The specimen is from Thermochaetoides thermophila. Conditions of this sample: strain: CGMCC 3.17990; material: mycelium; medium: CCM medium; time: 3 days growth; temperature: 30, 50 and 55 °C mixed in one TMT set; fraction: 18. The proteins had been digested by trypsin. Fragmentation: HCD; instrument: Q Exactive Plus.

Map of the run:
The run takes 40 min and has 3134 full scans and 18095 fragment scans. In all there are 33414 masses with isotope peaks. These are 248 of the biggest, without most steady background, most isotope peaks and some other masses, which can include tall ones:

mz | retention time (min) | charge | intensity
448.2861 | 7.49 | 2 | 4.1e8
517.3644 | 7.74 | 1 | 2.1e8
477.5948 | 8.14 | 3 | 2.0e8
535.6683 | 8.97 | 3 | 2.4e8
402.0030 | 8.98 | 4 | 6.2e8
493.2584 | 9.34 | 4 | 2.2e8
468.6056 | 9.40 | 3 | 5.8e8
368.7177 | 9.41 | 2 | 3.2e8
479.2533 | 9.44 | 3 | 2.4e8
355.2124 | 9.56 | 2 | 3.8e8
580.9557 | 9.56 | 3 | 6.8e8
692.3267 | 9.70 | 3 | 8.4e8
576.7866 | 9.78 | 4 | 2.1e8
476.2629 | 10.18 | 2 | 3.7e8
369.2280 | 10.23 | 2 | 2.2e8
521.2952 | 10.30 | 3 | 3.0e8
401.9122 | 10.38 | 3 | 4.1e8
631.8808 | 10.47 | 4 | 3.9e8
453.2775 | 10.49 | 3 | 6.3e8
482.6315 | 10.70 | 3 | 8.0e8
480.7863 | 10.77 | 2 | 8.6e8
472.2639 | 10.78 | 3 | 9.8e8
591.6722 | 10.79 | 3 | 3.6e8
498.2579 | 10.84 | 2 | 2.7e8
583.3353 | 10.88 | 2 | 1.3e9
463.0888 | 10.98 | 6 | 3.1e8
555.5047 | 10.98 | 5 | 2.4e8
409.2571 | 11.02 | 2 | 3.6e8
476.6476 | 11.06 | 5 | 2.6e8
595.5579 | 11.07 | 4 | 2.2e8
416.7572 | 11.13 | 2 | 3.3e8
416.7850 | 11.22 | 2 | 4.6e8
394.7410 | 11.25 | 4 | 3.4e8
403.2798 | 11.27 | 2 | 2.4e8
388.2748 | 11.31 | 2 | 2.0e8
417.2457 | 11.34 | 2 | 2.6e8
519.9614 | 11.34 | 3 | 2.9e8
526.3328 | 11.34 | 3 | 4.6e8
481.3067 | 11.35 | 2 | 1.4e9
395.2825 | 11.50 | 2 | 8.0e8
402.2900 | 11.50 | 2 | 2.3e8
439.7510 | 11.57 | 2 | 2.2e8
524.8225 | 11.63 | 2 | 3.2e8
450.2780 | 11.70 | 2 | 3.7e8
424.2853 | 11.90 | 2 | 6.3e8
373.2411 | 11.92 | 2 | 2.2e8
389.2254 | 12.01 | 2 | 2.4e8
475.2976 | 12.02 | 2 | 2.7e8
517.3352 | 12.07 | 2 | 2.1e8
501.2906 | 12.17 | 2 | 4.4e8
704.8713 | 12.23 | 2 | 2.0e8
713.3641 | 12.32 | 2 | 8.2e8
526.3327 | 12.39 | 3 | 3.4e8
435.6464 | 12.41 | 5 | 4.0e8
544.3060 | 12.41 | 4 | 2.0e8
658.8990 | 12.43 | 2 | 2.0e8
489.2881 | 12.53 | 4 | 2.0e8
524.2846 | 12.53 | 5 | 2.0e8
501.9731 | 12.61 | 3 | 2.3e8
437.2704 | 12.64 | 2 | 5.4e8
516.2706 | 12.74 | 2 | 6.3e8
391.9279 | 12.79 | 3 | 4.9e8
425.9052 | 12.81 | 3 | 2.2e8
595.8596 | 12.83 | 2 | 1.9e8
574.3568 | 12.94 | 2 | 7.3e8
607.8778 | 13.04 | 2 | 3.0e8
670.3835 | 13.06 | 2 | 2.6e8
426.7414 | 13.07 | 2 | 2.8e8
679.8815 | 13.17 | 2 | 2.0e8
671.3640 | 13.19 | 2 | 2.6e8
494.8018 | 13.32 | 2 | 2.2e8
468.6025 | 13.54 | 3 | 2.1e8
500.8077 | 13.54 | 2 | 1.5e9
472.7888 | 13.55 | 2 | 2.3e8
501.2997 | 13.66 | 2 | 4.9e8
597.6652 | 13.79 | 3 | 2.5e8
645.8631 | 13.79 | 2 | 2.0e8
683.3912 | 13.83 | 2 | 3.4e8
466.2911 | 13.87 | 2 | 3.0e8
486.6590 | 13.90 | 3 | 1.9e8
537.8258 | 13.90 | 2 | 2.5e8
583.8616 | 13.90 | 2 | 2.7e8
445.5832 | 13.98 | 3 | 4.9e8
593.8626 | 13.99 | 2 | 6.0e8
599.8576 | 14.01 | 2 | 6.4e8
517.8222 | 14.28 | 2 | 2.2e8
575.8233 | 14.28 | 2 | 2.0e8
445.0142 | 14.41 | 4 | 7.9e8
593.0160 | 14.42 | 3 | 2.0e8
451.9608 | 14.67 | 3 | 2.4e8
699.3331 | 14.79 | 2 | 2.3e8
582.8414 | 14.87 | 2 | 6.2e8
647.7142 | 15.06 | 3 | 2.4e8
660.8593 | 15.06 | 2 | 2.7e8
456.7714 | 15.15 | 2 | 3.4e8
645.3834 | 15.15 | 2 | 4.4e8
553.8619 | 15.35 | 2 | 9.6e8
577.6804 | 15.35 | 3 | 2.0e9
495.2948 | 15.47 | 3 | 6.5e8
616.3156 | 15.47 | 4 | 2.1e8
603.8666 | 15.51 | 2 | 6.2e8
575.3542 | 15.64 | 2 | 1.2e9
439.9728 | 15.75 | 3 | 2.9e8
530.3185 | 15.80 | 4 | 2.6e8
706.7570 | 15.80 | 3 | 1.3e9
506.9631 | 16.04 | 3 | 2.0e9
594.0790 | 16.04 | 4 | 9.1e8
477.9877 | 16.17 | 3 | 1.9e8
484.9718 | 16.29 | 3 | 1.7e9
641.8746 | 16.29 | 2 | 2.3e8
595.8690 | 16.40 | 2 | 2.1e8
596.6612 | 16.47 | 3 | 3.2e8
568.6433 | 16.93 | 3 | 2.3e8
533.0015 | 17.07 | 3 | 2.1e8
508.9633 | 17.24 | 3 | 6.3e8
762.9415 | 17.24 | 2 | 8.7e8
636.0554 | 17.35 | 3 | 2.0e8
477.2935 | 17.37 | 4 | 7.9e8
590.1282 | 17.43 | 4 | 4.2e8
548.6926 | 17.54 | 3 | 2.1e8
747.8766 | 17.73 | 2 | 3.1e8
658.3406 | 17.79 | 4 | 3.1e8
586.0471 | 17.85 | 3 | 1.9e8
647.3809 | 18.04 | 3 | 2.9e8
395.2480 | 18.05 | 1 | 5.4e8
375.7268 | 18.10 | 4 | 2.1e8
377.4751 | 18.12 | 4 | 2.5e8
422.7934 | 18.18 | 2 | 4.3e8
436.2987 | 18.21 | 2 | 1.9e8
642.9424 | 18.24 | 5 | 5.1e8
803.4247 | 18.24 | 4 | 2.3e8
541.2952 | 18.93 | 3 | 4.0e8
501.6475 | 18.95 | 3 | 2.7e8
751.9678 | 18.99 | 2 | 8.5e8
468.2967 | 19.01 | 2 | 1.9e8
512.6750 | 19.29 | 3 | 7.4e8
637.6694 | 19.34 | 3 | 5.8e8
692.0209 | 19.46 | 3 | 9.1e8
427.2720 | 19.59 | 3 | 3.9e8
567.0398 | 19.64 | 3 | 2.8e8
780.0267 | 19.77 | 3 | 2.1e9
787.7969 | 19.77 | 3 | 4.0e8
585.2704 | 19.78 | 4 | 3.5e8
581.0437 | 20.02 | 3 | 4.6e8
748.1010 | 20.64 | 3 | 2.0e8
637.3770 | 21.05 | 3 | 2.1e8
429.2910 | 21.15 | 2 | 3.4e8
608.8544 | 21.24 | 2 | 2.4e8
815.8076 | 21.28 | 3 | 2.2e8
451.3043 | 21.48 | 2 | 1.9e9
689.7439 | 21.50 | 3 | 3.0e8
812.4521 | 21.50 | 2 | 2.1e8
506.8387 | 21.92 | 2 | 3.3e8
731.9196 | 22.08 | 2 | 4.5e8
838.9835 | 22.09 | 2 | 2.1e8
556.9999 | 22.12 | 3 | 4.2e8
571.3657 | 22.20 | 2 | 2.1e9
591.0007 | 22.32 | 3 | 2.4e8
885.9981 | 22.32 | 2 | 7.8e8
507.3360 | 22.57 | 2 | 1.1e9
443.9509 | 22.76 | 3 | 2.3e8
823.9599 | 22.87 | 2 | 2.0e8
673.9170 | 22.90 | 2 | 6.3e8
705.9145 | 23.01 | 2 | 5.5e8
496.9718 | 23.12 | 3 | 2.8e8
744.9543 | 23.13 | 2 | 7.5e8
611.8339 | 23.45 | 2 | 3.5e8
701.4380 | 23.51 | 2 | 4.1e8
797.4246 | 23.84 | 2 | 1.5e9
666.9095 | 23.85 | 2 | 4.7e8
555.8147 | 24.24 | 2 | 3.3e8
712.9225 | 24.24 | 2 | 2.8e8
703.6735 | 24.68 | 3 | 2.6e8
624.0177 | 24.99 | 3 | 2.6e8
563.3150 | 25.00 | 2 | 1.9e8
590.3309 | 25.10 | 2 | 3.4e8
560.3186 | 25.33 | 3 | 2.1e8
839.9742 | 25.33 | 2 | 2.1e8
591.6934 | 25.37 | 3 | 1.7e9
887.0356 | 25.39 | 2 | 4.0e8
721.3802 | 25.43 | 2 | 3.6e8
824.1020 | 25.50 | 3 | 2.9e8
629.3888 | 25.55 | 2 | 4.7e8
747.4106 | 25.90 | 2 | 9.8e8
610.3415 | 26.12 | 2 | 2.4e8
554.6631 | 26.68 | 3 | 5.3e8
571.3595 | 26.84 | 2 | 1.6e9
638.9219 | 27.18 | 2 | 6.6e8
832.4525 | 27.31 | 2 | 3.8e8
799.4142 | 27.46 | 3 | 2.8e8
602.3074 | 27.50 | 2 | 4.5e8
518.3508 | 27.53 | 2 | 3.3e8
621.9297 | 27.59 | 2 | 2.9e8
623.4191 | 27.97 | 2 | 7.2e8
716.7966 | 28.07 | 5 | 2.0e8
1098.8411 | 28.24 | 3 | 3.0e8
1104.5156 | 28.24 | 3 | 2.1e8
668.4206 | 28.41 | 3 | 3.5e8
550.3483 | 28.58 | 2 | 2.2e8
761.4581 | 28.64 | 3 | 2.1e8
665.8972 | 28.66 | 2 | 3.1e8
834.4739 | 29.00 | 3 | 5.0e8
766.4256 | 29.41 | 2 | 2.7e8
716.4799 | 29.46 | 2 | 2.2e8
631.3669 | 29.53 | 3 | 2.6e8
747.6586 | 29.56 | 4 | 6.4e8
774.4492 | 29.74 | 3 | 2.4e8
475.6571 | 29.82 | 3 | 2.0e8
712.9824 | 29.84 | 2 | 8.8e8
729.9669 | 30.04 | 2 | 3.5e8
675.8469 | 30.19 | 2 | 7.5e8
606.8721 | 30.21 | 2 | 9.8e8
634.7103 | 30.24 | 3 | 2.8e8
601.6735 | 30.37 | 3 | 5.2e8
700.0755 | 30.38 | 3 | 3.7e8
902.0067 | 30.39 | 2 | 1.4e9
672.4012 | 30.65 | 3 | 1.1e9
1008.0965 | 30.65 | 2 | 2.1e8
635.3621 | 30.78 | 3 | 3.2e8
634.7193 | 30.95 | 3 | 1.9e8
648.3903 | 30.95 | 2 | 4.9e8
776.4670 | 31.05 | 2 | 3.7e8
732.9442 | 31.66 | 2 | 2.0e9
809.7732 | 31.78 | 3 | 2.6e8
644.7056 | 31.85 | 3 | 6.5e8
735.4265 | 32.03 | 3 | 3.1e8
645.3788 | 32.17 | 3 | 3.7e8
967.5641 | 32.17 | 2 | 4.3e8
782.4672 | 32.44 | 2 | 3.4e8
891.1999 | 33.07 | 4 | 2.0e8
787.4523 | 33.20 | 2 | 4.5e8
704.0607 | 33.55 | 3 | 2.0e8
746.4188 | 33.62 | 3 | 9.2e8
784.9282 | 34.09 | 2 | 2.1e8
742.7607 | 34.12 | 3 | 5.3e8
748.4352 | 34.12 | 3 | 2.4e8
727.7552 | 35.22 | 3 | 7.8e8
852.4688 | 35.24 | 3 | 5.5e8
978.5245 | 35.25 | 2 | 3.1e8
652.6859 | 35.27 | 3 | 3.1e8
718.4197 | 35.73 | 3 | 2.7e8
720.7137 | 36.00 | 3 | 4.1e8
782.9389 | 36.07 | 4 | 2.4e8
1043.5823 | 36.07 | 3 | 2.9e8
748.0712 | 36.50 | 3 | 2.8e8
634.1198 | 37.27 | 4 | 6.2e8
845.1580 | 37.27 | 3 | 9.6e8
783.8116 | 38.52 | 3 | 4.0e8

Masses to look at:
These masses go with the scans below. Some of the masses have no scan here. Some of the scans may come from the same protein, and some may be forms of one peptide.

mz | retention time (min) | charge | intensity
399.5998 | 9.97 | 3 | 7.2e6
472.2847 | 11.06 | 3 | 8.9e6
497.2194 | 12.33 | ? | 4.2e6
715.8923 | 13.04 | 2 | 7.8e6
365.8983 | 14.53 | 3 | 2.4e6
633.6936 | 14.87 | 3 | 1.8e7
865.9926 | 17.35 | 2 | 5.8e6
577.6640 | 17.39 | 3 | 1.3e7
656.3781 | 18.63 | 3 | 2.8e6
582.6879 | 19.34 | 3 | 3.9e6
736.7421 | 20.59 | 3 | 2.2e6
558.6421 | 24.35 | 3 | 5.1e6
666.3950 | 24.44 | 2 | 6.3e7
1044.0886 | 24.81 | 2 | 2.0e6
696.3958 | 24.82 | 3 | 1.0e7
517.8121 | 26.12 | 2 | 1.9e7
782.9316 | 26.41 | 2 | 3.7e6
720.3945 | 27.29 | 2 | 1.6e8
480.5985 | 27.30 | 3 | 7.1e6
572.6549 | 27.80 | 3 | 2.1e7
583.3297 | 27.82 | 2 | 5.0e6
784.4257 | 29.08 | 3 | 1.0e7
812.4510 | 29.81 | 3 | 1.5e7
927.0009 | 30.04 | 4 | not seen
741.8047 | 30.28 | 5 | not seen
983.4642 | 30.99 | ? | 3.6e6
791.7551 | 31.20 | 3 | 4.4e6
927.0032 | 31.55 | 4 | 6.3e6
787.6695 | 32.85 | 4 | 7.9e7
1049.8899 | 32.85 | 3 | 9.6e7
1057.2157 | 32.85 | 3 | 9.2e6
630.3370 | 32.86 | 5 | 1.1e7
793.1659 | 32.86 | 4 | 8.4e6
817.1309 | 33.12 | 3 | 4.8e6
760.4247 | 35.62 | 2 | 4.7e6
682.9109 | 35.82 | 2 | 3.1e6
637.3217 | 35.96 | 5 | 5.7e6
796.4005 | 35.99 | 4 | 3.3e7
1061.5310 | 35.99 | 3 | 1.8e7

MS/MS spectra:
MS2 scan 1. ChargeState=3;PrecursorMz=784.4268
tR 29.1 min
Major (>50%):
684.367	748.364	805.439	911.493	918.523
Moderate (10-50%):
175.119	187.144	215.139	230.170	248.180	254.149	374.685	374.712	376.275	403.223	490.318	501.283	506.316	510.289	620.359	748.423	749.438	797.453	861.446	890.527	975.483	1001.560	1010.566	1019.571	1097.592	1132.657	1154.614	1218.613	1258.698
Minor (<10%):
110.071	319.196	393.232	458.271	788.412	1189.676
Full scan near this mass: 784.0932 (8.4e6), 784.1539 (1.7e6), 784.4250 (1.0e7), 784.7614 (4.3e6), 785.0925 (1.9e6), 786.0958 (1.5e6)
Putative IDs:
  [TMT6plex]-YINQGITLGSVNLPEVTM[Oxidation]R as its M+1 isotope, 99%
Matched peaks: y1 175.12 | int IT-CO 187.14 | int IT 215.14 | tag ion 230.17 | y6(2+) 374.69 | b1 393.23 | y4-CH4SO 458.27 | b2 506.32 | b3 620.36 | y6-CH4SO 684.37 | y6 748.36 | b4 748.42 | b5-NH3 788.41 | y7-CH4SO 797.45 | b5 805.44 | y7 861.45 | a6 890.53 | y8-CH4SO 911.49 | b6 918.52 | y8 975.48 | b7-H2O 1001.56 | y9-CH4SO 1010.57 | b7 1019.57 | y10-CH4SO 1097.59 | b8 1132.66 | y11-CH4SO 1154.61 | b9 1189.68 | y11 1218.61 | b10-H2O 1258.70

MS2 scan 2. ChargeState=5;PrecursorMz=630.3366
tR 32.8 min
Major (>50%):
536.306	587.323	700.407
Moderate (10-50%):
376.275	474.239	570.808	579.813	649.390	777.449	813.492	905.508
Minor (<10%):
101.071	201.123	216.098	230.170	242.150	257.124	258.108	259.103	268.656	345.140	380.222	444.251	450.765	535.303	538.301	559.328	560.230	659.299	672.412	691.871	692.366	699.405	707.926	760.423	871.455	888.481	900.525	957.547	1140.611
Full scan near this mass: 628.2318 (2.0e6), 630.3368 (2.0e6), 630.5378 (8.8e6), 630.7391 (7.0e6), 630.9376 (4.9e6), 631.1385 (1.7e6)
Putative IDs:
  [TMT6plex]-DELILSGNSLEAVSQSAADIQQIC[Carbamidomethyl]K[TMT6plex], 90%
Matched peaks: imm(Q) 101.07 | int LS 201.12 | int SQ 216.10 | tag ion 230.17 | int IQ 242.15 | int QQ 257.12 | int AAD 258.11 | int SGN 259.10 | y2(2+) 268.66 | int SAAD 345.14 | y1 376.28 | b2 474.24 | y2 536.31 | a3 559.33 | b3 587.32 | y3 649.39 | a4 672.41 | b4 700.41 | y4-NH3 760.42 | y4 777.45 | b5 813.49 | y5-NH3 888.48 | b6 900.53 | y5 905.51 | b7 957.55 | b9-H2O 1140.61

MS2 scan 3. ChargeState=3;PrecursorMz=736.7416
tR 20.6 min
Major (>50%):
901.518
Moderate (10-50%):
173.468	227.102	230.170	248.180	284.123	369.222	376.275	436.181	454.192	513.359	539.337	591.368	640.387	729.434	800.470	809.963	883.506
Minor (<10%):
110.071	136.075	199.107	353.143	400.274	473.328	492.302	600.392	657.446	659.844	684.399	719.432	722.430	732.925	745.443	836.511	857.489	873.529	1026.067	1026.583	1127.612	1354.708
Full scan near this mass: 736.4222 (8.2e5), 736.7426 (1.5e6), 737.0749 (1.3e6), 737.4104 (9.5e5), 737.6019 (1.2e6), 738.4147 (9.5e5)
Putative IDs:
  [TMT6plex]-AVISEATPQ[Deamidated]GSTVPTYK[TMT6plex], 95%
Matched peaks: imm(Y) 136.08 | int TP 199.11 | int PQ[Deamidated] 227.10 | tag ion 230.17 | int PQ[Deamidated]G 284.12 | y4(2+) 369.22 | y1 376.28 | b2 400.27 | b3 513.36 | y2 539.34 | b4 600.39 | y3 640.39 | y4-H2O 719.43 | b5 729.43 | b6 800.47 | y5 836.51 | b7-H2O 883.51 | b7 901.52 | b9 1127.61 | b12-H2O 1354.71

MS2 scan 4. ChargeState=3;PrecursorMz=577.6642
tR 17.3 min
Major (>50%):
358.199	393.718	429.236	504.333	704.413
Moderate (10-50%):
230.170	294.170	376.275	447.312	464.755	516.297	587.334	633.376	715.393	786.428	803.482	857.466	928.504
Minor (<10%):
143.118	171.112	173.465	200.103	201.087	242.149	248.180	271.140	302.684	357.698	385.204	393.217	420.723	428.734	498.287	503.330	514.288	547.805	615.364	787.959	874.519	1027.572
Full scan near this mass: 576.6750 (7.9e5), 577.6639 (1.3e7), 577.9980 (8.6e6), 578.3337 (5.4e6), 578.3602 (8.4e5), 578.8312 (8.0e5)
Putative IDs:
  [TMT6plex]-GASAAQAAAVAEGAK[TMT6plex], 99%
Matched peaks: int AV-CO 143.12 | int AV 171.11 | int AQ 200.10 | int AE 201.09 | tag ion 230.17 | int AAV 242.15 | int AAQ 271.14 | y1 376.28 | y2 447.31 | b4-H2O 498.29 | y3 504.33 | b4 516.30 | b5 587.33 | y4-H2O 615.36 | y4 633.38 | y5 704.41 | b6 715.39 | b7 786.43 | y6 803.48 | b8 857.47 | y7 874.52 | b9 928.50 | b10 1027.57

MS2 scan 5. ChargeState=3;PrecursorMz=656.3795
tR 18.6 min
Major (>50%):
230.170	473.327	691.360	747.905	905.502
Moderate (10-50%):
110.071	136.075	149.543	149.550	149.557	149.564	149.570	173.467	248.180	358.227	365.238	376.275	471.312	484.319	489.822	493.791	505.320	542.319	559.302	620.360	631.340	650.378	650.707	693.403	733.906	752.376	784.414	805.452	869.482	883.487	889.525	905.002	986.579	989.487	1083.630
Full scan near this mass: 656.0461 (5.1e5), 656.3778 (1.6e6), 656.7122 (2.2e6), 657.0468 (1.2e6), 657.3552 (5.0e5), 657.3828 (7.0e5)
Putative IDs:
  [TMT6plex]-SGGGAPQVPPPVPPINPR as its M+1 isotope, 75%
Matched peaks: tag ion 230.17 | y9(2+) 493.79 | y10(2+) 542.32 | b5 559.30 | y6 693.40 | b7 784.41 | b8 883.49 | y8 889.53 | y9 986.58 | y10 1083.63

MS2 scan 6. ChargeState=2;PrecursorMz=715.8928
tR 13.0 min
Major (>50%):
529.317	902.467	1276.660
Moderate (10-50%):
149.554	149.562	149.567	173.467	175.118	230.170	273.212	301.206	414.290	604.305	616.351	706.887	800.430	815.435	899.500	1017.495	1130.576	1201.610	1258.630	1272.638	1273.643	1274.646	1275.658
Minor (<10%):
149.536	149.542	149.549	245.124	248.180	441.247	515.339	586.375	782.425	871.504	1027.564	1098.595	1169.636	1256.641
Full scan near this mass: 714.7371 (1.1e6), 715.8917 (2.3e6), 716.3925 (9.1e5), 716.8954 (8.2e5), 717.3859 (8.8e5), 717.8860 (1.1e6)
Putative IDs:
  [TMT6plex]-ALDSPSVQAASR, 99%
Matched peaks: y1 175.12 | tag ion 230.17 | y2-NH3 245.12 | a1 273.21 | b1 301.21 | b2 414.29 | b3 529.32 | b4 616.35 | p-H2O(2+) 706.89 | b6-H2O 782.43 | b6 800.43 | y8 815.44 | a7 871.50 | b7 899.50 | y9 902.47 | y10 1017.50 | b8 1027.56 | b9 1098.60 | y11 1130.58 | b10 1169.64

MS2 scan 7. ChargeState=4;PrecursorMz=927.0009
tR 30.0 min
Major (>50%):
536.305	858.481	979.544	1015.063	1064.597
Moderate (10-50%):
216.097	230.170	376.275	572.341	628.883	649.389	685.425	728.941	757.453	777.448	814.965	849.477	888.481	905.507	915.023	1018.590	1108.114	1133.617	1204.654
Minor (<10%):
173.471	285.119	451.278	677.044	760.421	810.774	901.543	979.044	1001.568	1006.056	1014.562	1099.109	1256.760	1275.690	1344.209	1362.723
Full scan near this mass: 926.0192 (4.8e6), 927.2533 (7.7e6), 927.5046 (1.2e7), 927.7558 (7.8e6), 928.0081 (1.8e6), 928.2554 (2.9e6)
Against scan 2, the neutral mass is about 557.33 Da heavier. Shared peaks include scan 2's y1, y2, y3, y4 and y5.
Putative IDs:
  [TMT6plex]-AQK[TMT6plex]DELILSGN[Deamidated]SLEAVSQSAADIQQIC[Carbamidomethyl]K[TMT6plex], 98%
Matched peaks: int SQ 216.10 | tag ion 230.17 | y1 376.28 | b4(2+) 451.28 | y2 536.31 | b6(2+) 572.34 | b7(2+) 628.88 | y3 649.39 | b8(2+) 685.43 | b9(2+) 728.94 | b10(2+) 757.45 | y4-NH3 760.42 | y4 777.45 | b11(2+) 814.97 | b12-H2O(2+) 849.48 | b12(2+) 858.48 | y5-NH3 888.48 | b4 901.54 | y5 905.51 | b13(2+) 915.02 | b14(2+) 979.54 | y6-NH3 1001.57 | b15-H2O(2+) 1006.06 | b15(2+) 1015.06 | y6 1018.59 | b16(2+) 1064.60 | b17-H2O(2+) 1099.11 | b17(2+) 1108.11 | y7 1133.62 | y8 1204.65 | b7 1256.76 | y9 1275.69 | b22(2+) 1344.21 | y10 1362.72

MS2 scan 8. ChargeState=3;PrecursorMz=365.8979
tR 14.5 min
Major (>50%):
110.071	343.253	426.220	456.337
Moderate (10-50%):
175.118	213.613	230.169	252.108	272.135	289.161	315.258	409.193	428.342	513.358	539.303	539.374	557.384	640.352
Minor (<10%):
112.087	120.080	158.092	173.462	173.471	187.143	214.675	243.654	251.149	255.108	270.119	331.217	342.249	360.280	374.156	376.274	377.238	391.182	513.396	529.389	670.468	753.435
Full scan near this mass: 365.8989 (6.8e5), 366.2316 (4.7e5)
Putative IDs:
  [TMT6plex]-LITLHNR, 99%
Matched peaks: imm(H) 110.07 | imm(R-NH3) 112.09 | y1-NH3 158.09 | y1 175.12 | y3(2+) 213.61 | tag ion 230.17 | int LH 251.15 | int HN 252.11 | y2-NH3 272.14 | y2 289.16 | a1 315.26 | b1 343.25 | y3-NH3 409.19 | y3 426.22 | a2 428.34 | b2 456.34 | a3 529.39 | y4 539.30 | b3-H2O 539.37 | b3 557.38 | y5 640.35 | b4 670.47 | y6 753.44

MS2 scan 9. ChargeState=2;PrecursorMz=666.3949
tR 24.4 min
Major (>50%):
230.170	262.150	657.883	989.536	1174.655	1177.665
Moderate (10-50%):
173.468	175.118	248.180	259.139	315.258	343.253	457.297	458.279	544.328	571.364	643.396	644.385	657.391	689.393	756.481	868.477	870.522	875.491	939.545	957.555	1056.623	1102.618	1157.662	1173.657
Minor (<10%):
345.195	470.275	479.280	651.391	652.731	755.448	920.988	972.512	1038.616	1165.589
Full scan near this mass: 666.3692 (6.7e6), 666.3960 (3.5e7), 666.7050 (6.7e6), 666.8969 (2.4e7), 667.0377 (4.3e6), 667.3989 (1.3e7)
Putative IDs:
  [TMT6plex]-LNSVLNSVTR, 99%
Matched peaks: y1 175.12 | tag ion 230.17 | y2-NH3 259.14 | a1 315.26 | b1 343.25 | b2 457.30 | b3 544.33 | b4 643.40 | p-H2O(2+) 657.39 | p-NH3(2+) 657.88 | y6 689.39 | b5 756.48 | b6 870.52 | y8 875.49 | b7-H2O 939.55 | b7 957.56 | y9-NH3 972.51 | y9 989.54 | b8-H2O 1038.62 | b8 1056.62 | b9 1157.66

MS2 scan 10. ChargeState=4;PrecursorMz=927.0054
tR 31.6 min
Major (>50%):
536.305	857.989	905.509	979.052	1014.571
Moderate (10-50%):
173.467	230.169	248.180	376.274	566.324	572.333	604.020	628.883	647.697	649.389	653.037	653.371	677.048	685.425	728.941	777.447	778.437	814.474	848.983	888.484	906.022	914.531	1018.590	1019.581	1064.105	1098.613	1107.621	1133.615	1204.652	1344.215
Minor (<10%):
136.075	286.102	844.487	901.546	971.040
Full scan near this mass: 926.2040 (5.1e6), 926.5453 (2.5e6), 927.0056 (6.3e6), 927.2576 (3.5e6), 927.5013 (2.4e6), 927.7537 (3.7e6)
Putative IDs:
  [TMT6plex]-AQK[TMT6plex]DELILSGNSLEAVSQSAADIQQIC[Carbamidomethyl]K[TMT6plex] as its M+1 isotope, 75%
  [TMT6plex]-AQK[TMT6plex]DELILSGNSLEAVSQ[Deamidated]SAADIQQIC[Carbamidomethyl]K[TMT6plex], 15%
Matched peaks (top candidate): tag ion 230.17 | y1 376.27 | y2 536.31 | b7(2+) 628.88 | y3 649.39 | b8(2+) 685.43 | b9(2+) 728.94 | y4 777.45 | b11(2+) 814.47 | b12-H2O(2+) 848.98 | b12(2+) 857.99 | y5-NH3 888.48 | b4 901.55 | y5 905.51 | b13-NH3(2+) 906.02 | b13(2+) 914.53 | b14(2+) 979.05 | b15(2+) 1014.57 | y6 1018.59 | b16(2+) 1064.11 | b17-H2O(2+) 1098.61 | b17(2+) 1107.62 | y7 1133.62 | y8 1204.65

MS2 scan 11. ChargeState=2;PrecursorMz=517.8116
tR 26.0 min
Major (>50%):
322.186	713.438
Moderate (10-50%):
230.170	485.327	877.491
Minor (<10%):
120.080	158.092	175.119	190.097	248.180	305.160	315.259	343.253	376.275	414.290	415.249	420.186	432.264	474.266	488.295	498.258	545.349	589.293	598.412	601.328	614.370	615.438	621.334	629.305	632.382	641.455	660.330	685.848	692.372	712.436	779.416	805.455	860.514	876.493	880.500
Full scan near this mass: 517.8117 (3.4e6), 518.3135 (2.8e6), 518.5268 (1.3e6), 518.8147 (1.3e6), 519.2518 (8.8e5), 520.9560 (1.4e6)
Putative IDs:
  [TMT6plex]-LAALDFR, 99%
Matched peaks: imm(F) 120.08 | y1-NH3 158.09 | y1 175.12 | tag ion 230.17 | y2-NH3 305.16 | a1 315.26 | y2 322.19 | b1 343.25 | b2 414.29 | y3-NH3 420.19 | b3 485.33 | b4 598.41 | y5 621.33 | y6 692.37 | b5 713.44 | b6 860.51

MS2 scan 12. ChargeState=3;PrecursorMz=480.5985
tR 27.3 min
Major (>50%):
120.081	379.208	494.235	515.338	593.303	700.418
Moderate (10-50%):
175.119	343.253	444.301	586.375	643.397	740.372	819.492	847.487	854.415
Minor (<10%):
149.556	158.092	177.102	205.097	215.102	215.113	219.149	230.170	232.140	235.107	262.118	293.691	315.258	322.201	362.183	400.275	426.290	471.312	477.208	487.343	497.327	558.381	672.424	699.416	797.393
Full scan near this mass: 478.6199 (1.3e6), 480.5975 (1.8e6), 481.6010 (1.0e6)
Putative IDs:
  [TMT6plex]-ITAAGGFVDFGR, 99%
Matched peaks: imm(F) 120.08 | y1-NH3 158.09 | y1 175.12 | int GF-CO 177.10 | int GF 205.10 | int VD 215.10 | y2-NH3 215.11 | tag ion 230.17 | y2 232.14 | int GGF 262.12 | a1 315.26 | b1 343.25 | y3-NH3 362.18 | y3 379.21 | b2-H2O 426.29 | b2 444.30 | y4-NH3 477.21 | a3 487.34 | y4 494.24 | b3-H2O 497.33 | b3 515.34 | a4 558.38 | b4 586.38 | y5 593.30 | b5 643.40 | a6 672.42 | b6 700.42 | y6 740.37 | y7 797.39 | a7 819.49 | b7 847.49 | y8 854.42

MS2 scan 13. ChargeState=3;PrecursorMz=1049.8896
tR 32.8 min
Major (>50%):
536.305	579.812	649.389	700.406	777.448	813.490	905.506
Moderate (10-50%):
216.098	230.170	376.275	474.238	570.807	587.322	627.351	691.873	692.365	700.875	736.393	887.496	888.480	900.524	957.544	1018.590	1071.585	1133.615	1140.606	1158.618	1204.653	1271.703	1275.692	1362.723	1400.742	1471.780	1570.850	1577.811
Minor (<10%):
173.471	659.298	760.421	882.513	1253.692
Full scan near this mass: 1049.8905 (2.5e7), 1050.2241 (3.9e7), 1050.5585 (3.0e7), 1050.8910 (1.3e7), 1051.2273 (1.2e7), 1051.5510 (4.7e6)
The same neutral mass as scan 2, at another charge and at about the same time. Recurring here: scan 2's b5, b6, b7, y1, y2, y3, y4 and y5.
Putative IDs:
  [TMT6plex]-DELILSGNSLEAVSQSAADIQQIC[Carbamidomethyl]K[TMT6plex], 99%
Matched peaks: int SQ 216.10 | tag ion 230.17 | y1 376.28 | b2 474.24 | y2 536.31 | b3 587.32 | y3 649.39 | b4 700.41 | y4-NH3 760.42 | y4 777.45 | b5 813.49 | b6-H2O 882.51 | y5-NH3 888.48 | b6 900.52 | y5 905.51 | b7 957.54 | y6 1018.59 | b8 1071.59 | y7 1133.62 | b9-H2O 1140.61 | b9 1158.62 | y8 1204.65 | b10-H2O 1253.69 | b10 1271.70 | y9 1275.69 | y10 1362.72 | b11 1400.74 | b12 1471.78 | b13 1570.85 | y12 1577.81

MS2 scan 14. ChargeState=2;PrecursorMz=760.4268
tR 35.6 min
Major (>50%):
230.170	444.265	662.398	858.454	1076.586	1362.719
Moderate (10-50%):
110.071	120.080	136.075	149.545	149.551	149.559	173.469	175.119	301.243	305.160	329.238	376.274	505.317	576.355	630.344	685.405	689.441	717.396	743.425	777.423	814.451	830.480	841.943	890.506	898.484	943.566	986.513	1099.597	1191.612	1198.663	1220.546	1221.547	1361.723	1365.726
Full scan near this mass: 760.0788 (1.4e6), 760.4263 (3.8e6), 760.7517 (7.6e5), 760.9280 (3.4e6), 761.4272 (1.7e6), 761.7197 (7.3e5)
Putative IDs:
  [TMT6plex]-VDWLDQLVFR, 99%
Matched peaks: imm(F) 120.08 | y1 175.12 | tag ion 230.17 | a1 301.24 | y2-NH3 305.16 | b1 329.24 | b2 444.27 | b3 630.34 | y5 662.40 | b4 743.43 | y6 777.42 | b5 858.45 | y7 890.51 | b6 986.51 | y8 1076.59 | b7 1099.60 | y9 1191.61 | b8 1198.66

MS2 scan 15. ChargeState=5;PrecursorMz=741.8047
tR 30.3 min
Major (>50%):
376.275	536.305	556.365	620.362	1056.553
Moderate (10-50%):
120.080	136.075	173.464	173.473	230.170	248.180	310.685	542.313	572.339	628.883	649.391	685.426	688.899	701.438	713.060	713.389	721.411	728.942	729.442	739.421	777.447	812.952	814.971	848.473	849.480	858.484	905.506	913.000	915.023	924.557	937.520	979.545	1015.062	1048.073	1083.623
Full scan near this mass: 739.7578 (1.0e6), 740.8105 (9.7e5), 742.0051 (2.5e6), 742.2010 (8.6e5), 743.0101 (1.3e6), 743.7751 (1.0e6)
The same neutral mass as scan 7, in a different charge state and at about the same time. The peaks in common include that scan's b13(2+), b14(2+), b15(2+), y1, y2, y3, y4 and y5.
Putative IDs:
  [TMT6plex]-AQK[TMT6plex]DELILSGN[Deamidated]SLEAVSQSAADIQQIC[Carbamidomethyl]K[TMT6plex], 95%
Matched peaks: tag ion 230.17 | y1 376.28 | y2 536.31 | b6(2+) 572.34 | b7(2+) 628.88 | y3 649.39 | b8(2+) 685.43 | b9(2+) 728.94 | b9(2+) M+1 729.44 | y4 777.45 | b11(2+) 814.97 | b12-H2O(2+) 849.48 | b12(2+) 858.48 | y5 905.51 | b13(2+) 915.02 | b14(2+) 979.55 | b15(2+) 1015.06

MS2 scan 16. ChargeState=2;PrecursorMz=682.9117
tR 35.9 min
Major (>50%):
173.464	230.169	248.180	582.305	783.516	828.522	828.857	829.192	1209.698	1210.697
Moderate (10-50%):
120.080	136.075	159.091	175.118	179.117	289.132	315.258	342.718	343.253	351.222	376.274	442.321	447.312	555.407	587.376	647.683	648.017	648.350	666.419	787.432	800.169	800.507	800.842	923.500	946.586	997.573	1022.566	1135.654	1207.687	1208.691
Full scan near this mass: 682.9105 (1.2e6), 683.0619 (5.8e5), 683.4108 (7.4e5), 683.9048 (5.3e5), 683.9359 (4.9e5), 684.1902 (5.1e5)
Putative IDs:
  [TMT6plex]-LVILDYIMR, 99%
Matched peaks: imm(Y) 136.08 | y1 175.12 | tag ion 230.17 | y2-NH3 289.13 | a1 315.26 | b1 343.25 | b2 442.32 | b3 555.41 | y4 582.31 | b5 783.52 | y7 923.50 | b6 946.59 | y8 1022.57

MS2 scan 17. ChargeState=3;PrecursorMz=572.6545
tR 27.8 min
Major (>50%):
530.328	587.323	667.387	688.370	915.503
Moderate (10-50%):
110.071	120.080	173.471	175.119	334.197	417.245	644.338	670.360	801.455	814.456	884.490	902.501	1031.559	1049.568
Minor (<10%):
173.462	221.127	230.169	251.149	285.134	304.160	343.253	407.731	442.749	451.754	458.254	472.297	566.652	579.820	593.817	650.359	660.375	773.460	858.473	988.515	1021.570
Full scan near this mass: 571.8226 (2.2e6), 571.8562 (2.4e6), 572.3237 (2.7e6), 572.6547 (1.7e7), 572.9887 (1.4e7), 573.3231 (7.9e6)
Putative IDs:
  [TMT6plex]-LEDTITFHLIER, 99%
Matched peaks: imm(H) 110.07 | imm(F) 120.08 | y1 175.12 | tag ion 230.17 | int HL 251.15 | int FH 285.13 | y2 304.16 | y5(2+) 334.20 | b1 343.25 | y6(2+) 407.73 | y3 417.25 | y7(2+) 458.25 | b2 472.30 | y4 530.33 | p-H2O(3+) 566.65 | b3 587.32 | b8(2+) 593.82 | b9(2+) 650.36 | a4 660.38 | y5 667.39 | b4-H2O 670.36 | b4 688.37 | a5 773.46 | b5 801.46 | y6 814.46 | p(2+) 858.47 | b6-H2O 884.49 | b6 902.50 | y7 915.50 | a7 1021.57 | b7-H2O 1031.56 | b7 1049.57

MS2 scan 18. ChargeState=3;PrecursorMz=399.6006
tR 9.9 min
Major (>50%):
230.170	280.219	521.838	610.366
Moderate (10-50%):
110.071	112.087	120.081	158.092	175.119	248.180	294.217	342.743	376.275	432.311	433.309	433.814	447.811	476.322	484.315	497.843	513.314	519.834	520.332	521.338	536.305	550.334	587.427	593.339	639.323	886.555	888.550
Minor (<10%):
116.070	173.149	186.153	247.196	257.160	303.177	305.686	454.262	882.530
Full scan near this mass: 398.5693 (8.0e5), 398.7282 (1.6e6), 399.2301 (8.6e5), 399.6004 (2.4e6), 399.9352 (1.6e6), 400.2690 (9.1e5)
Putative IDs:
  [TMT6plex]-K[TMT6plex]PPIGAR, 99%
Matched peaks: imm(R-NH3) 112.09 | y1-NH3 158.09 | y1 175.12 | tag ion 230.17 | y5(2+) 257.16 | b1(2+) 294.22 | y3 303.18 | y6(2+) 305.69 | b2(2+) 342.74 | b4(2+) 447.81 | b5(2+) 476.32 | y5 513.31 | b1 587.43 | y6-NH3 593.34 | y6 610.37

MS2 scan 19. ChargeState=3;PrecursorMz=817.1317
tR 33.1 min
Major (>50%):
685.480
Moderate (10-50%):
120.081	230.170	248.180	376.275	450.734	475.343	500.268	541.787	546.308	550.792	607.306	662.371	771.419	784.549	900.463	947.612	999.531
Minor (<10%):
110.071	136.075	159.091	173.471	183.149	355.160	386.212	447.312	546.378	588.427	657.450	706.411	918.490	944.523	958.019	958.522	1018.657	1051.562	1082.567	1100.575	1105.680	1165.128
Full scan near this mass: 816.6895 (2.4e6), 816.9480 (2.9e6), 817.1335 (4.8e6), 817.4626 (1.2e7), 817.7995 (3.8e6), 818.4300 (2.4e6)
Putative IDs:
  [TMT6plex]-ASASPQEVTMLSAYVPLVK[TMT6plex], 99%
Matched peaks: imm(Y) 136.08 | tag ion 230.17 | int PQE 355.16 | y1 376.28 | y2 475.34 | b4 546.31 | y3 588.43 | y4 685.48 | b6 771.42 | y5 784.55 | b7 900.46 | y6 947.61 | b8 999.53 | y7 1018.66 | b9-H2O 1082.57 | b9 1100.58 | y8 1105.68

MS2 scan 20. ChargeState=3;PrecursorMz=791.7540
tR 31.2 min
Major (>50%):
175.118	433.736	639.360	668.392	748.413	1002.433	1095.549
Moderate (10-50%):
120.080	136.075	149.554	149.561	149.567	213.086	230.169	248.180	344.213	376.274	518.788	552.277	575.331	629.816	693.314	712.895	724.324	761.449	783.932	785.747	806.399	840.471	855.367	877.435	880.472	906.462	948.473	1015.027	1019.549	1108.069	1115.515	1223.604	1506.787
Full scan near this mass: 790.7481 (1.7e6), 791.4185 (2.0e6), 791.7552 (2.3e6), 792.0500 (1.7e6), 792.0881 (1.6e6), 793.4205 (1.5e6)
Putative IDs:
  [TMT6plex]-NPRPGDGLLQFAALC[Carbamidomethyl]MVQR as its M+1 isotope, 99%
Matched peaks: imm(F) 120.08 | y1 175.12 | tag ion 230.17 | b1 344.21 | b6(2+) 433.74 | b8(2+) 518.79 | b9(2+) 575.33 | b10(2+) 639.36 | y5 693.31 | b11(2+) 712.90 | b12(2+) 748.41 | b13(2+) 783.93 | p-NH3(3+) 785.75 | y6 806.40 | b14(2+) 840.47 | y7 877.44 | b7-NH3 906.46 | y8 948.47 | y18(2+) 1015.03 | b8-NH3 1019.55 | y9 1095.55 | y10 1223.60 | y13 1506.79

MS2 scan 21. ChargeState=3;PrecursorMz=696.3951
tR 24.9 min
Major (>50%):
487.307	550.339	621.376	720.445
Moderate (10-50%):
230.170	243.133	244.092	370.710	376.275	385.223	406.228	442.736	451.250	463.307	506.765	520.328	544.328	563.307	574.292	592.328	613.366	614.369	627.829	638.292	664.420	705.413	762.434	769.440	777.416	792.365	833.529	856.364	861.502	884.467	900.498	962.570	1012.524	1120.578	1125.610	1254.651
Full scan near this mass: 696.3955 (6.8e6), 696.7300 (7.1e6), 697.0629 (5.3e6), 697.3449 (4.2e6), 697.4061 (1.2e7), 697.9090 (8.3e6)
Putative IDs:
  [TMT6plex]-SGIGPQDQLEIVASSK[TMT6plex], 99%
Matched peaks: tag ion 230.17 | int LE 243.13 | int QD 244.09 | y1 376.28 | y2 463.31 | b3 487.31 | b4 544.33 | y3 550.34 | y4 621.38 | y5 720.45 | b6 769.44 | y6 833.53 | b7 884.47 | y7 962.57 | b8 1012.52 | b9 1125.61 | b10 1254.65

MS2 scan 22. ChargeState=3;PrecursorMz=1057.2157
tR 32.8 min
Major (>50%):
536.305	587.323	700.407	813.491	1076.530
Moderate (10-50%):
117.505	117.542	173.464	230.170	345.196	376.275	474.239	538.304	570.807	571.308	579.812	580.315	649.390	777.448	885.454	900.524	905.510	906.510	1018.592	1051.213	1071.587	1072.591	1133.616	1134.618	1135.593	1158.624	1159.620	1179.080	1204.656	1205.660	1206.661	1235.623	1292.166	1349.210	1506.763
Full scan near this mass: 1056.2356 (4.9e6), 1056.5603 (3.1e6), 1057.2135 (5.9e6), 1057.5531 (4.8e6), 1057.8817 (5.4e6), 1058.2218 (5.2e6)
Against scan 13, the neutral mass is about 21.98 Da heavier. The peaks in common include scan 13's y1, y2, y3, y4, y5, y6, y7 and y8.
Putative IDs:
  [TMT6plex]-DELILSGNSLEAVSQSAADIQQIC[Carbamidomethyl]K[TMT6plex], carrying a sodium ion in place of a proton (+21.982 Da) at an undetermined site, 90%
Matched peaks: tag ion 230.17 | b1 345.20 | y1 376.28 | b2 474.24 | y2 536.31 | b3 587.32 | y3 649.39 | b4 700.41 | y4 777.45 | b5 813.49 | b6 900.52 | y5 905.51 | y5 M+1 906.51 | y6 1018.59 | p-H2O(3+) 1051.21 | b8 1071.59 | b8 M+1 1072.59 | y7 1133.62 | b9 1158.62 | b9 M+1 1159.62 | y20(2+) 1179.08 | y8 1204.66 | y8 M+1 1205.66 | y8 M+2 1206.66 | y21(2+) 1235.62 | y22(2+) 1292.17

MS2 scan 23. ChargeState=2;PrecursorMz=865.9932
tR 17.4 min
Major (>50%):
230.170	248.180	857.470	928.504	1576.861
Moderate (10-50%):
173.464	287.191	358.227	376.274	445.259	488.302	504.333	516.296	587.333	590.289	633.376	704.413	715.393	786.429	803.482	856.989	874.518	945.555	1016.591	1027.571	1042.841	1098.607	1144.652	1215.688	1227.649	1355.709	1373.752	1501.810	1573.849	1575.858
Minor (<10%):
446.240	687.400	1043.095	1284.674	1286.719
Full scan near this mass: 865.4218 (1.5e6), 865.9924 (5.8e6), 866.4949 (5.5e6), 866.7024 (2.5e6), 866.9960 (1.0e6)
Same neutral mass as scan 4, in a different charge state and at about the same time. Shared peaks include that scan's b9, b10, y1, y3, y4, y5, y6 and y7.
Putative IDs:
  [TMT6plex]-GASAAQAAAVAEGAK[TMT6plex], 99%
Matched peaks: tag ion 230.17 | b1 287.19 | b2 358.23 | y1 376.27 | b3 445.26 | a4 488.30 | y3 504.33 | b4 516.30 | b5 587.33 | y4 633.38 | a6 687.40 | y5 704.41 | b6 715.39 | b7 786.43 | y6 803.48 | p-H2O(2+) 856.99 | b8 857.47 | y7 874.52 | b9 928.50 | y8 945.56 | y9 1016.59 | b10 1027.57 | b11 1098.61 | y10 1144.65 | y11 1215.69 | b12 1227.65 | b13 1284.67 | y12 1286.72 | b14 1355.71 | y13 1373.75

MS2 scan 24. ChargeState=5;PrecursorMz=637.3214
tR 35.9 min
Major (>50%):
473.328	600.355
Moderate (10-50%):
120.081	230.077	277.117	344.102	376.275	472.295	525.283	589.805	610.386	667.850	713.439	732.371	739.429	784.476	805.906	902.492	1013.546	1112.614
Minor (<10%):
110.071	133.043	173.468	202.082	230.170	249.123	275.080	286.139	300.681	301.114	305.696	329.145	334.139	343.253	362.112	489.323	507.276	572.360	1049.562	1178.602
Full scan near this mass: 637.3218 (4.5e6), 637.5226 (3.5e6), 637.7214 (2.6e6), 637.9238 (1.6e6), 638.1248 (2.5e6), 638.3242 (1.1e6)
Putative IDs:
  [TMT6plex]-LEQIANDVC[Carbamidomethyl]NSVFEGVEFYEHPK[TMT6plex], 99%
Matched peaks: imm(H) 110.07 | imm(F) 120.08 | imm(C(cam)) 133.04 | int NS 202.08 | int ND 230.08 | tag ion 230.17 | int FE-CO 249.12 | int C[Carbamidomethyl]N 275.08 | int FE 277.12 | int EGV 286.14 | int AND 301.11 | y3(2+) 305.70 | int NDV 329.15 | int FEG 334.14 | b1 343.25 | int C[Carbamidomethyl]NS-H2O 344.10 | int C[Carbamidomethyl]NS 362.11 | y1 376.28 | b2 472.30 | y2 473.33 | y6(2+) 525.28 | a3 572.36 | y7(2+) 589.81 | b3 600.36 | y3 610.39 | y9(2+) 667.85 | b4 713.44 | y10(2+) 732.37 | y4 739.43 | b5 784.48 | y11(2+) 805.91 | y5 902.49 | b7 1013.55 | y6 1049.56 | b8 1112.61 | y7 1178.60

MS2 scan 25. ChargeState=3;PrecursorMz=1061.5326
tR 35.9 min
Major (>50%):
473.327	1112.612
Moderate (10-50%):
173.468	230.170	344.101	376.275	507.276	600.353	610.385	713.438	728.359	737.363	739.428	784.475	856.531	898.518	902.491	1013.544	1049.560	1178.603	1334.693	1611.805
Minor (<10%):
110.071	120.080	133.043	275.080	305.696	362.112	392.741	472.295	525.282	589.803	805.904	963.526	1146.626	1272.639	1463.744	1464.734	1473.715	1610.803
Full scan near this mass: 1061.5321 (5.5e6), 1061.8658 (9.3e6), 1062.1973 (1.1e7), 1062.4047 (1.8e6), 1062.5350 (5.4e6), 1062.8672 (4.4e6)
The same neutral mass as scan 24, in a different charge state and at about the same time. Recurring here: scan 24's y3(2+), y4, y5, y6, y6(2+), y7, y7(2+) and y11(2+).
Putative IDs:
  [TMT6plex]-LEQIANDVC[Carbamidomethyl]NSVFEGVEFYEHPK[TMT6plex], 99%
Matched peaks: imm(H) 110.07 | imm(F) 120.08 | imm(C(cam)) 133.04 | tag ion 230.17 | int C[Carbamidomethyl]N 275.08 | y3(2+) 305.70 | int C[Carbamidomethyl]NS-H2O 344.10 | int C[Carbamidomethyl]NS 362.11 | y1 376.28 | b2 472.30 | y2 473.33 | y6(2+) 525.28 | y7(2+) 589.80 | b3 600.35 | y3 610.39 | b4 713.44 | y4 739.43 | b5 784.48 | y11(2+) 805.90 | b6 898.52 | y5 902.49 | b7 1013.54 | y6 1049.56 | b8 1112.61 | y7 1178.60 | b9 1272.64 | y9 1334.69 | y10 1463.74 | b11 1473.72 | y11 1610.80 | y11 M+1 1611.81

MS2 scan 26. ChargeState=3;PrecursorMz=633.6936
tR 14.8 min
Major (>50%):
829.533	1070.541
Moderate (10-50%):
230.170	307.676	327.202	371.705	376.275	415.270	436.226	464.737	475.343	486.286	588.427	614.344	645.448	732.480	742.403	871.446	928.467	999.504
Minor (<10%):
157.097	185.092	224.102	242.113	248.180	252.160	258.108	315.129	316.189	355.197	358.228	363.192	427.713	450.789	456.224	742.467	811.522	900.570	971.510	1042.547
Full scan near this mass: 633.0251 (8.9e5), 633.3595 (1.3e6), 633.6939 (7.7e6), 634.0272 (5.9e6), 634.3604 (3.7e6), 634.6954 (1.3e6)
Putative IDs:
  [TMT6plex]-QQQQEGAAPSGLVK[TMT6plex], 99%
Matched peaks: int PS-CO 157.10 | int PS 185.09 | int PSG-H2O 224.10 | tag ion 230.17 | int PSG 242.11 | int QE 258.11 | int QEG 315.13 | int PSGL 355.20 | b1 358.23 | y1 376.28 | y6(2+) 415.27 | y7(2+) 450.79 | y2 475.34 | b2 486.29 | y3 588.43 | b3 614.34 | y4 645.45 | y5 732.48 | b4 742.40 | y6-H2O 811.52 | y6 829.53 | b5 871.45 | y7 900.57 | b6 928.47 | a7 971.51 | b7 999.50 | a8 1042.55 | b8 1070.54

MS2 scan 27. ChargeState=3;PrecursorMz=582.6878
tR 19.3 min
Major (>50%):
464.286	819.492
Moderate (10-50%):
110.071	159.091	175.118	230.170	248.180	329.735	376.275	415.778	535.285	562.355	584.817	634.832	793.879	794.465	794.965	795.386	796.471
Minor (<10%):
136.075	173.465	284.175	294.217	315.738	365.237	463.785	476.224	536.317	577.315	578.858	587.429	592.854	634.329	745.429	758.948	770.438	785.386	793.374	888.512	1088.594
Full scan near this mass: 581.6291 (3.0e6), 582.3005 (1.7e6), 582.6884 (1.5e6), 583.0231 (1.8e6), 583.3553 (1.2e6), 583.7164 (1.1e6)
Putative IDs:
  [TMT6plex]-K[TMT6plex]APGN[Deamidated]GSLWK[TMT6plex], 98%
Matched peaks: imm(W) 159.09 | tag ion 230.17 | b1(2+) 294.22 | b2(2+) 329.74 | y1 376.28 | b5(2+) 464.29 | b7(2+) 536.32 | y2 562.36 | b1 587.43 | b8(2+) 592.85 | y5 819.49 | y8 1088.59

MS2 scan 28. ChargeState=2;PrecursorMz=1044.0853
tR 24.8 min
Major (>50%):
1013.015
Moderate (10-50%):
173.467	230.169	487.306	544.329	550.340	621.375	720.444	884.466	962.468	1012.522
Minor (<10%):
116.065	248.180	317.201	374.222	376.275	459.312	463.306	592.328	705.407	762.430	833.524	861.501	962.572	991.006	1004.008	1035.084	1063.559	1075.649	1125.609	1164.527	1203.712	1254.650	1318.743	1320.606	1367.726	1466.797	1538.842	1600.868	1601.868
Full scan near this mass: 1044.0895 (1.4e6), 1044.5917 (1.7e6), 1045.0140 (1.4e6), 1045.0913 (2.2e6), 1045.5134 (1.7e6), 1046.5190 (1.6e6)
The same neutral mass as scan 21, in a different charge state and at about the same time. The peaks in common include scan 21's b10, y1, y2, y3, y4, y5, y6 and y7.
Putative IDs:
  [TMT6plex]-SGIGPQDQLEIVASSK[TMT6plex], 99%
Matched peaks: tag ion 230.17 | b1 317.20 | b2 374.22 | y1 376.28 | a3 459.31 | y2 463.31 | b3 487.31 | b4 544.33 | y3 550.34 | y4 621.38 | y5 720.44 | y6 833.52 | b7 884.47 | y7 962.57 | b8 1012.52 | p-H2O(2+) 1035.08 | y8 1075.65 | b9 1125.61 | y9 1203.71 | b10 1254.65 | y10 1318.74 | b11 1367.73 | b12 1466.80 | y13 1600.87 | y13 M+1 1601.87
Likely also present: [TMT6plex]-FNTIGVSDGISM[Oxidation]GTTGMR, charge 2, m/z 1045.02; its peaks: b3 592.33 | b4 705.41 | b5 762.43 | b6 861.50 | b8 1063.56

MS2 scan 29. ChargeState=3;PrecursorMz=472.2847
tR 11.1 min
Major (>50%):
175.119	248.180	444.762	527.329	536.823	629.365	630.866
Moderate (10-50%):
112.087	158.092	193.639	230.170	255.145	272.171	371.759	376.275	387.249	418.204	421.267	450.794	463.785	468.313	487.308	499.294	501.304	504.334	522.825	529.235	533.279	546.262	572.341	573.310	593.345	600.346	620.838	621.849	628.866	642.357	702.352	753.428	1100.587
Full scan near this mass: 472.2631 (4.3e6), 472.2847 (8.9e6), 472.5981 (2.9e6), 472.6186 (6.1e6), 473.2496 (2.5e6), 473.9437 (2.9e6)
Putative IDs:
  [TMT6plex]-AK[TMT6plex]DDLAAPR, 99%
Matched peaks: imm(R-NH3) 112.09 | y1-NH3 158.09 | y1 175.12 | tag ion 230.17 | y2-NH3 255.15 | y2 272.17 | b3(2+) 387.25 | b4(2+) 444.76 | b5(2+) 501.30 | y5 527.33 | b6(2+) 536.82 | b7(2+) 572.34 | y6 642.36

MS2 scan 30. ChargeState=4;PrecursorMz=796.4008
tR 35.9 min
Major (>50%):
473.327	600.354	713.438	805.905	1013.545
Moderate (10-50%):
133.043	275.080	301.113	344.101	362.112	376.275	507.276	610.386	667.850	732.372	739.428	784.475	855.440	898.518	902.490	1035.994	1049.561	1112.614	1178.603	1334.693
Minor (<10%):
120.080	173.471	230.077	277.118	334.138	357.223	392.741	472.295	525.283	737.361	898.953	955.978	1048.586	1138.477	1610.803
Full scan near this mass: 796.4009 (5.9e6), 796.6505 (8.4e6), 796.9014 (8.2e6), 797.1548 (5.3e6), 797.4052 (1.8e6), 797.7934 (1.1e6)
The same neutral mass as scan 25, at another charge and at about the same time. Recurring here: scan 25's y4, y5, y6, y6(2+), y7, y9, y11 and y11(2+).
Putative IDs:
  [TMT6plex]-LEQIANDVC[Carbamidomethyl]NSVFEGVEFYEHPK[TMT6plex], 99%
Matched peaks: imm(F) 120.08 | imm(C(cam)) 133.04 | int ND 230.08 | int C[Carbamidomethyl]N 275.08 | int FE 277.12 | int AND 301.11 | int FEG 334.14 | int C[Carbamidomethyl]NS-H2O 344.10 | int C[Carbamidomethyl]NS 362.11 | y1 376.28 | b2 472.30 | y2 473.33 | y6(2+) 525.28 | b3 600.35 | y3 610.39 | y9(2+) 667.85 | b4 713.44 | y10(2+) 732.37 | y4 739.43 | b5 784.48 | y11(2+) 805.91 | y12(2+) 855.44 | b6 898.52 | y13(2+) 898.95 | y5 902.49 | y14(2+) 955.98 | b7 1013.55 | y15(2+) 1035.99 | y6 1049.56 | b8 1112.61 | y7 1178.60 | y9 1334.69 | y11 1610.80

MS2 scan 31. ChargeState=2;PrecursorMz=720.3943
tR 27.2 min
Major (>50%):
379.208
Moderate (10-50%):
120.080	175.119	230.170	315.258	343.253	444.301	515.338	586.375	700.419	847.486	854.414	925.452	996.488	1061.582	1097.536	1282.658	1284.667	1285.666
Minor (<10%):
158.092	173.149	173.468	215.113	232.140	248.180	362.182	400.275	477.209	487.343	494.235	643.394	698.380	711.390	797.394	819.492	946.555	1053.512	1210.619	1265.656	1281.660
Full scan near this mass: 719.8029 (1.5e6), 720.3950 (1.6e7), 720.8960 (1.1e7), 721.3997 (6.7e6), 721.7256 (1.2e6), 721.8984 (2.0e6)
The same neutral mass as scan 12, at another charge and at about the same time. The peaks in common include that scan's b6, b7, y1, y2, y3, y4, y7 and y8.
Putative IDs:
  [TMT6plex]-ITAAGGFVDFGR, 99%
Matched peaks: imm(F) 120.08 | y1-NH3 158.09 | y1 175.12 | y2-NH3 215.11 | tag ion 230.17 | y2 232.14 | a1 315.26 | b1 343.25 | y3-NH3 362.18 | y3 379.21 | b2 444.30 | y4-NH3 477.21 | a3 487.34 | y4 494.24 | b3 515.34 | b4 586.38 | b5 643.39 | b6 700.42 | p-H2O(2+) 711.39 | y7 797.39 | a7 819.49 | b7 847.49 | y8 854.41 | y9 925.45 | b8 946.56 | y10 996.49 | b9 1061.58 | y11 1097.54

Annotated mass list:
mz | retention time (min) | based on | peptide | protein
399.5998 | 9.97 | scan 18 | [TMT6plex]-K[TMT6plex]PPIGAR | Zinc finger domain-containing protein (G0S7M0)
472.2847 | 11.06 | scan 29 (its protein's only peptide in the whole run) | [TMT6plex]-AK[TMT6plex]DDLAAPR | Uncharacterized protein (G0S9Q0) (rests on one peptide)
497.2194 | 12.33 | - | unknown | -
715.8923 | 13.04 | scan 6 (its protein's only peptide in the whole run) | [TMT6plex]-ALDSPSVQAASR | Proteophosphoglycan 5 (G0S502) (rests on one peptide)
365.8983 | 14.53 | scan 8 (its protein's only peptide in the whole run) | [TMT6plex]-LITLHNR | Elongator complex protein 1 (G0S1I1) (rests on one peptide)
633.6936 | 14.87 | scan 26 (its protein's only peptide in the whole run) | [TMT6plex]-QQQQEGAAPSGLVK[TMT6plex] | Uncharacterized protein (G0S0R0) (rests on one peptide)
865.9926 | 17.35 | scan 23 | [TMT6plex]-GASAAQAAAVAEGAK[TMT6plex] | Zinc finger domain-containing protein (G0S7M0)
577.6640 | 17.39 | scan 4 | [TMT6plex]-GASAAQAAAVAEGAK[TMT6plex] | Zinc finger domain-containing protein (G0S7M0)
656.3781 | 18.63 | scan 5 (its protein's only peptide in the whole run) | [TMT6plex]-SGGGAPQVPPPVPPINPR as its M+1 isotope (uncertain) | Uncharacterized protein (G0S9Q0), if the peptide is right (rests on one peptide)
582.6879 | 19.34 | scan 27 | [TMT6plex]-K[TMT6plex]APGN[Deamidated]GSLWK[TMT6plex] | DNA mismatch repair protein HSM3 N-terminal domain-containing protein (G0S4X4)
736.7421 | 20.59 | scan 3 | [TMT6plex]-AVISEATPQ[Deamidated]GSTVPTYK[TMT6plex] | Putative dynein light chain protein (G0S9H8)
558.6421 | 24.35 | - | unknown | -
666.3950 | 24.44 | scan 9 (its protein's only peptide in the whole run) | [TMT6plex]-LNSVLNSVTR | Mitochondrial import inner membrane translocase subunit tim23 (G0S5E1) (rests on one peptide)
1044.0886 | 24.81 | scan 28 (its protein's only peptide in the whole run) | [TMT6plex]-SGIGPQDQLEIVASSK[TMT6plex] | Cellobiose dehydrogenase-like protein (G0S3B0) (rests on one peptide)
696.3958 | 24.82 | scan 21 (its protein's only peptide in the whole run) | [TMT6plex]-SGIGPQDQLEIVASSK[TMT6plex] | Cellobiose dehydrogenase-like protein (G0S3B0) (rests on one peptide)
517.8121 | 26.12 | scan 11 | [TMT6plex]-LAALDFR | DNA mismatch repair protein HSM3 N-terminal domain-containing protein (G0S4X4)
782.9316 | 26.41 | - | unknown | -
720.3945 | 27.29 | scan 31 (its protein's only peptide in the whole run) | [TMT6plex]-ITAAGGFVDFGR | Protein phosphatase 2C homolog 2 (G0SD91) (rests on one peptide)
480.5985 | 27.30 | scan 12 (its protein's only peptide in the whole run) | [TMT6plex]-ITAAGGFVDFGR | Protein phosphatase 2C homolog 2 (G0SD91) (rests on one peptide)
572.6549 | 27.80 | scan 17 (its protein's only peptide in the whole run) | [TMT6plex]-LEDTITFHLIER | Chorismate mutase (G0S6D4) (rests on one peptide)
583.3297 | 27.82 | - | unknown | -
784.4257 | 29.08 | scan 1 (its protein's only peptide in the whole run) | [TMT6plex]-YINQGITLGSVNLPEVTM[Oxidation]R as its M+1 isotope | 2-oxoglutarate reductase (G0S7G7) (rests on one peptide)
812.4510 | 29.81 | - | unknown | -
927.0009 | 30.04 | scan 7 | [TMT6plex]-AQK[TMT6plex]DELILSGN[Deamidated]SLEAVSQSAADIQQIC[Carbamidomethyl]K[TMT6plex] | 60S ribosomal protein l9-like protein (G0S0E5)
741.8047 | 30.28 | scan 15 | [TMT6plex]-AQK[TMT6plex]DELILSGN[Deamidated]SLEAVSQSAADIQQIC[Carbamidomethyl]K[TMT6plex] | 60S ribosomal protein l9-like protein (G0S0E5)
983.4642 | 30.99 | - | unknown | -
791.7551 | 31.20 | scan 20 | [TMT6plex]-NPRPGDGLLQFAALC[Carbamidomethyl]MVQR as its M+1 isotope | DNA mismatch repair protein HSM3 N-terminal domain-containing protein (G0S4X4)
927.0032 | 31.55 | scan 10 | [TMT6plex]-AQK[TMT6plex]DELILSGNSLEAVSQSAADIQQIC[Carbamidomethyl]K[TMT6plex] as its M+1 isotope (uncertain) | 60S ribosomal protein l9-like protein (G0S0E5)
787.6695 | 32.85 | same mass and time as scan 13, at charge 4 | [TMT6plex]-DELILSGNSLEAVSQSAADIQQIC[Carbamidomethyl]K[TMT6plex] | 60S ribosomal protein l9-like protein (G0S0E5)
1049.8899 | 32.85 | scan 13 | [TMT6plex]-DELILSGNSLEAVSQSAADIQQIC[Carbamidomethyl]K[TMT6plex] | 60S ribosomal protein l9-like protein (G0S0E5)
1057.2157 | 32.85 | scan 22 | [TMT6plex]-DELILSGNSLEAVSQSAADIQQIC[Carbamidomethyl]K[TMT6plex] + a sodium ion in place of a proton (+21.982 Da) (site open) | 60S ribosomal protein l9-like protein (G0S0E5)
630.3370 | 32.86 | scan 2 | [TMT6plex]-DELILSGNSLEAVSQSAADIQQIC[Carbamidomethyl]K[TMT6plex] | 60S ribosomal protein l9-like protein (G0S0E5)
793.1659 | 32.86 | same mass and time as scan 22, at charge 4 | [TMT6plex]-DELILSGNSLEAVSQSAADIQQIC[Carbamidomethyl]K[TMT6plex] plus a sodium ion in place of a proton (+21.982 Da), site not determined | 60S ribosomal protein l9-like protein (G0S0E5)
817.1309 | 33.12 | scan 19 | [TMT6plex]-ASASPQEVTMLSAYVPLVK[TMT6plex] | DNA mismatch repair protein HSM3 N-terminal domain-containing protein (G0S4X4)
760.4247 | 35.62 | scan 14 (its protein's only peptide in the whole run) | [TMT6plex]-VDWLDQLVFR | Phosphatidylinositol 3-kinase VPS34 (G0S1D8) (rests on one peptide)
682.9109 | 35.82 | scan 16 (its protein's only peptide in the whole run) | [TMT6plex]-LVILDYIMR | Phosphatidylinositol 4-kinase (G0S858) (rests on one peptide)
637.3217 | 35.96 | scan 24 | [TMT6plex]-LEQIANDVC[Carbamidomethyl]NSVFEGVEFYEHPK[TMT6plex] | Putative dynein light chain protein (G0S9H8)
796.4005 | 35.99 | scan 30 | [TMT6plex]-LEQIANDVC[Carbamidomethyl]NSVFEGVEFYEHPK[TMT6plex] | Putative dynein light chain protein (G0S9H8)
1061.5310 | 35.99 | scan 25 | [TMT6plex]-LEQIANDVC[Carbamidomethyl]NSVFEGVEFYEHPK[TMT6plex] | Putative dynein light chain protein (G0S9H8)

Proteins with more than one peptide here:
- Scans 2, 7, 10, 13, 15 and 22: 2 peptides of 60S ribosomal protein l9-like protein (CTHT_0009740, G0S0E5, Chaetomium thermophilum). These scans cover residues 178-205 of its 229 residues.
- Scans 3, 24, 25 and 30: 2 peptides of Putative dynein light chain protein (CTHT_0045940, G0S9H8, Chaetomium thermophilum). These scans cover residues 14-36 and 51-67 of its 147 residues.
- Scans 4, 18 and 23: 2 peptides of Zinc finger domain-containing protein (CTHT_0036810, G0S7M0, Chaetomium thermophilum). These scans cover residues 144-165 of its 317 residues.
- Scans 11, 19, 20 and 27: 4 peptides of DNA mismatch repair protein HSM3 N-terminal domain-containing protein (CTHT_0032000, G0S4X4, Chaetomium thermophilum). These scans cover residues 116-134, 189-198, 241-247 and 281-299 of its 383 residues.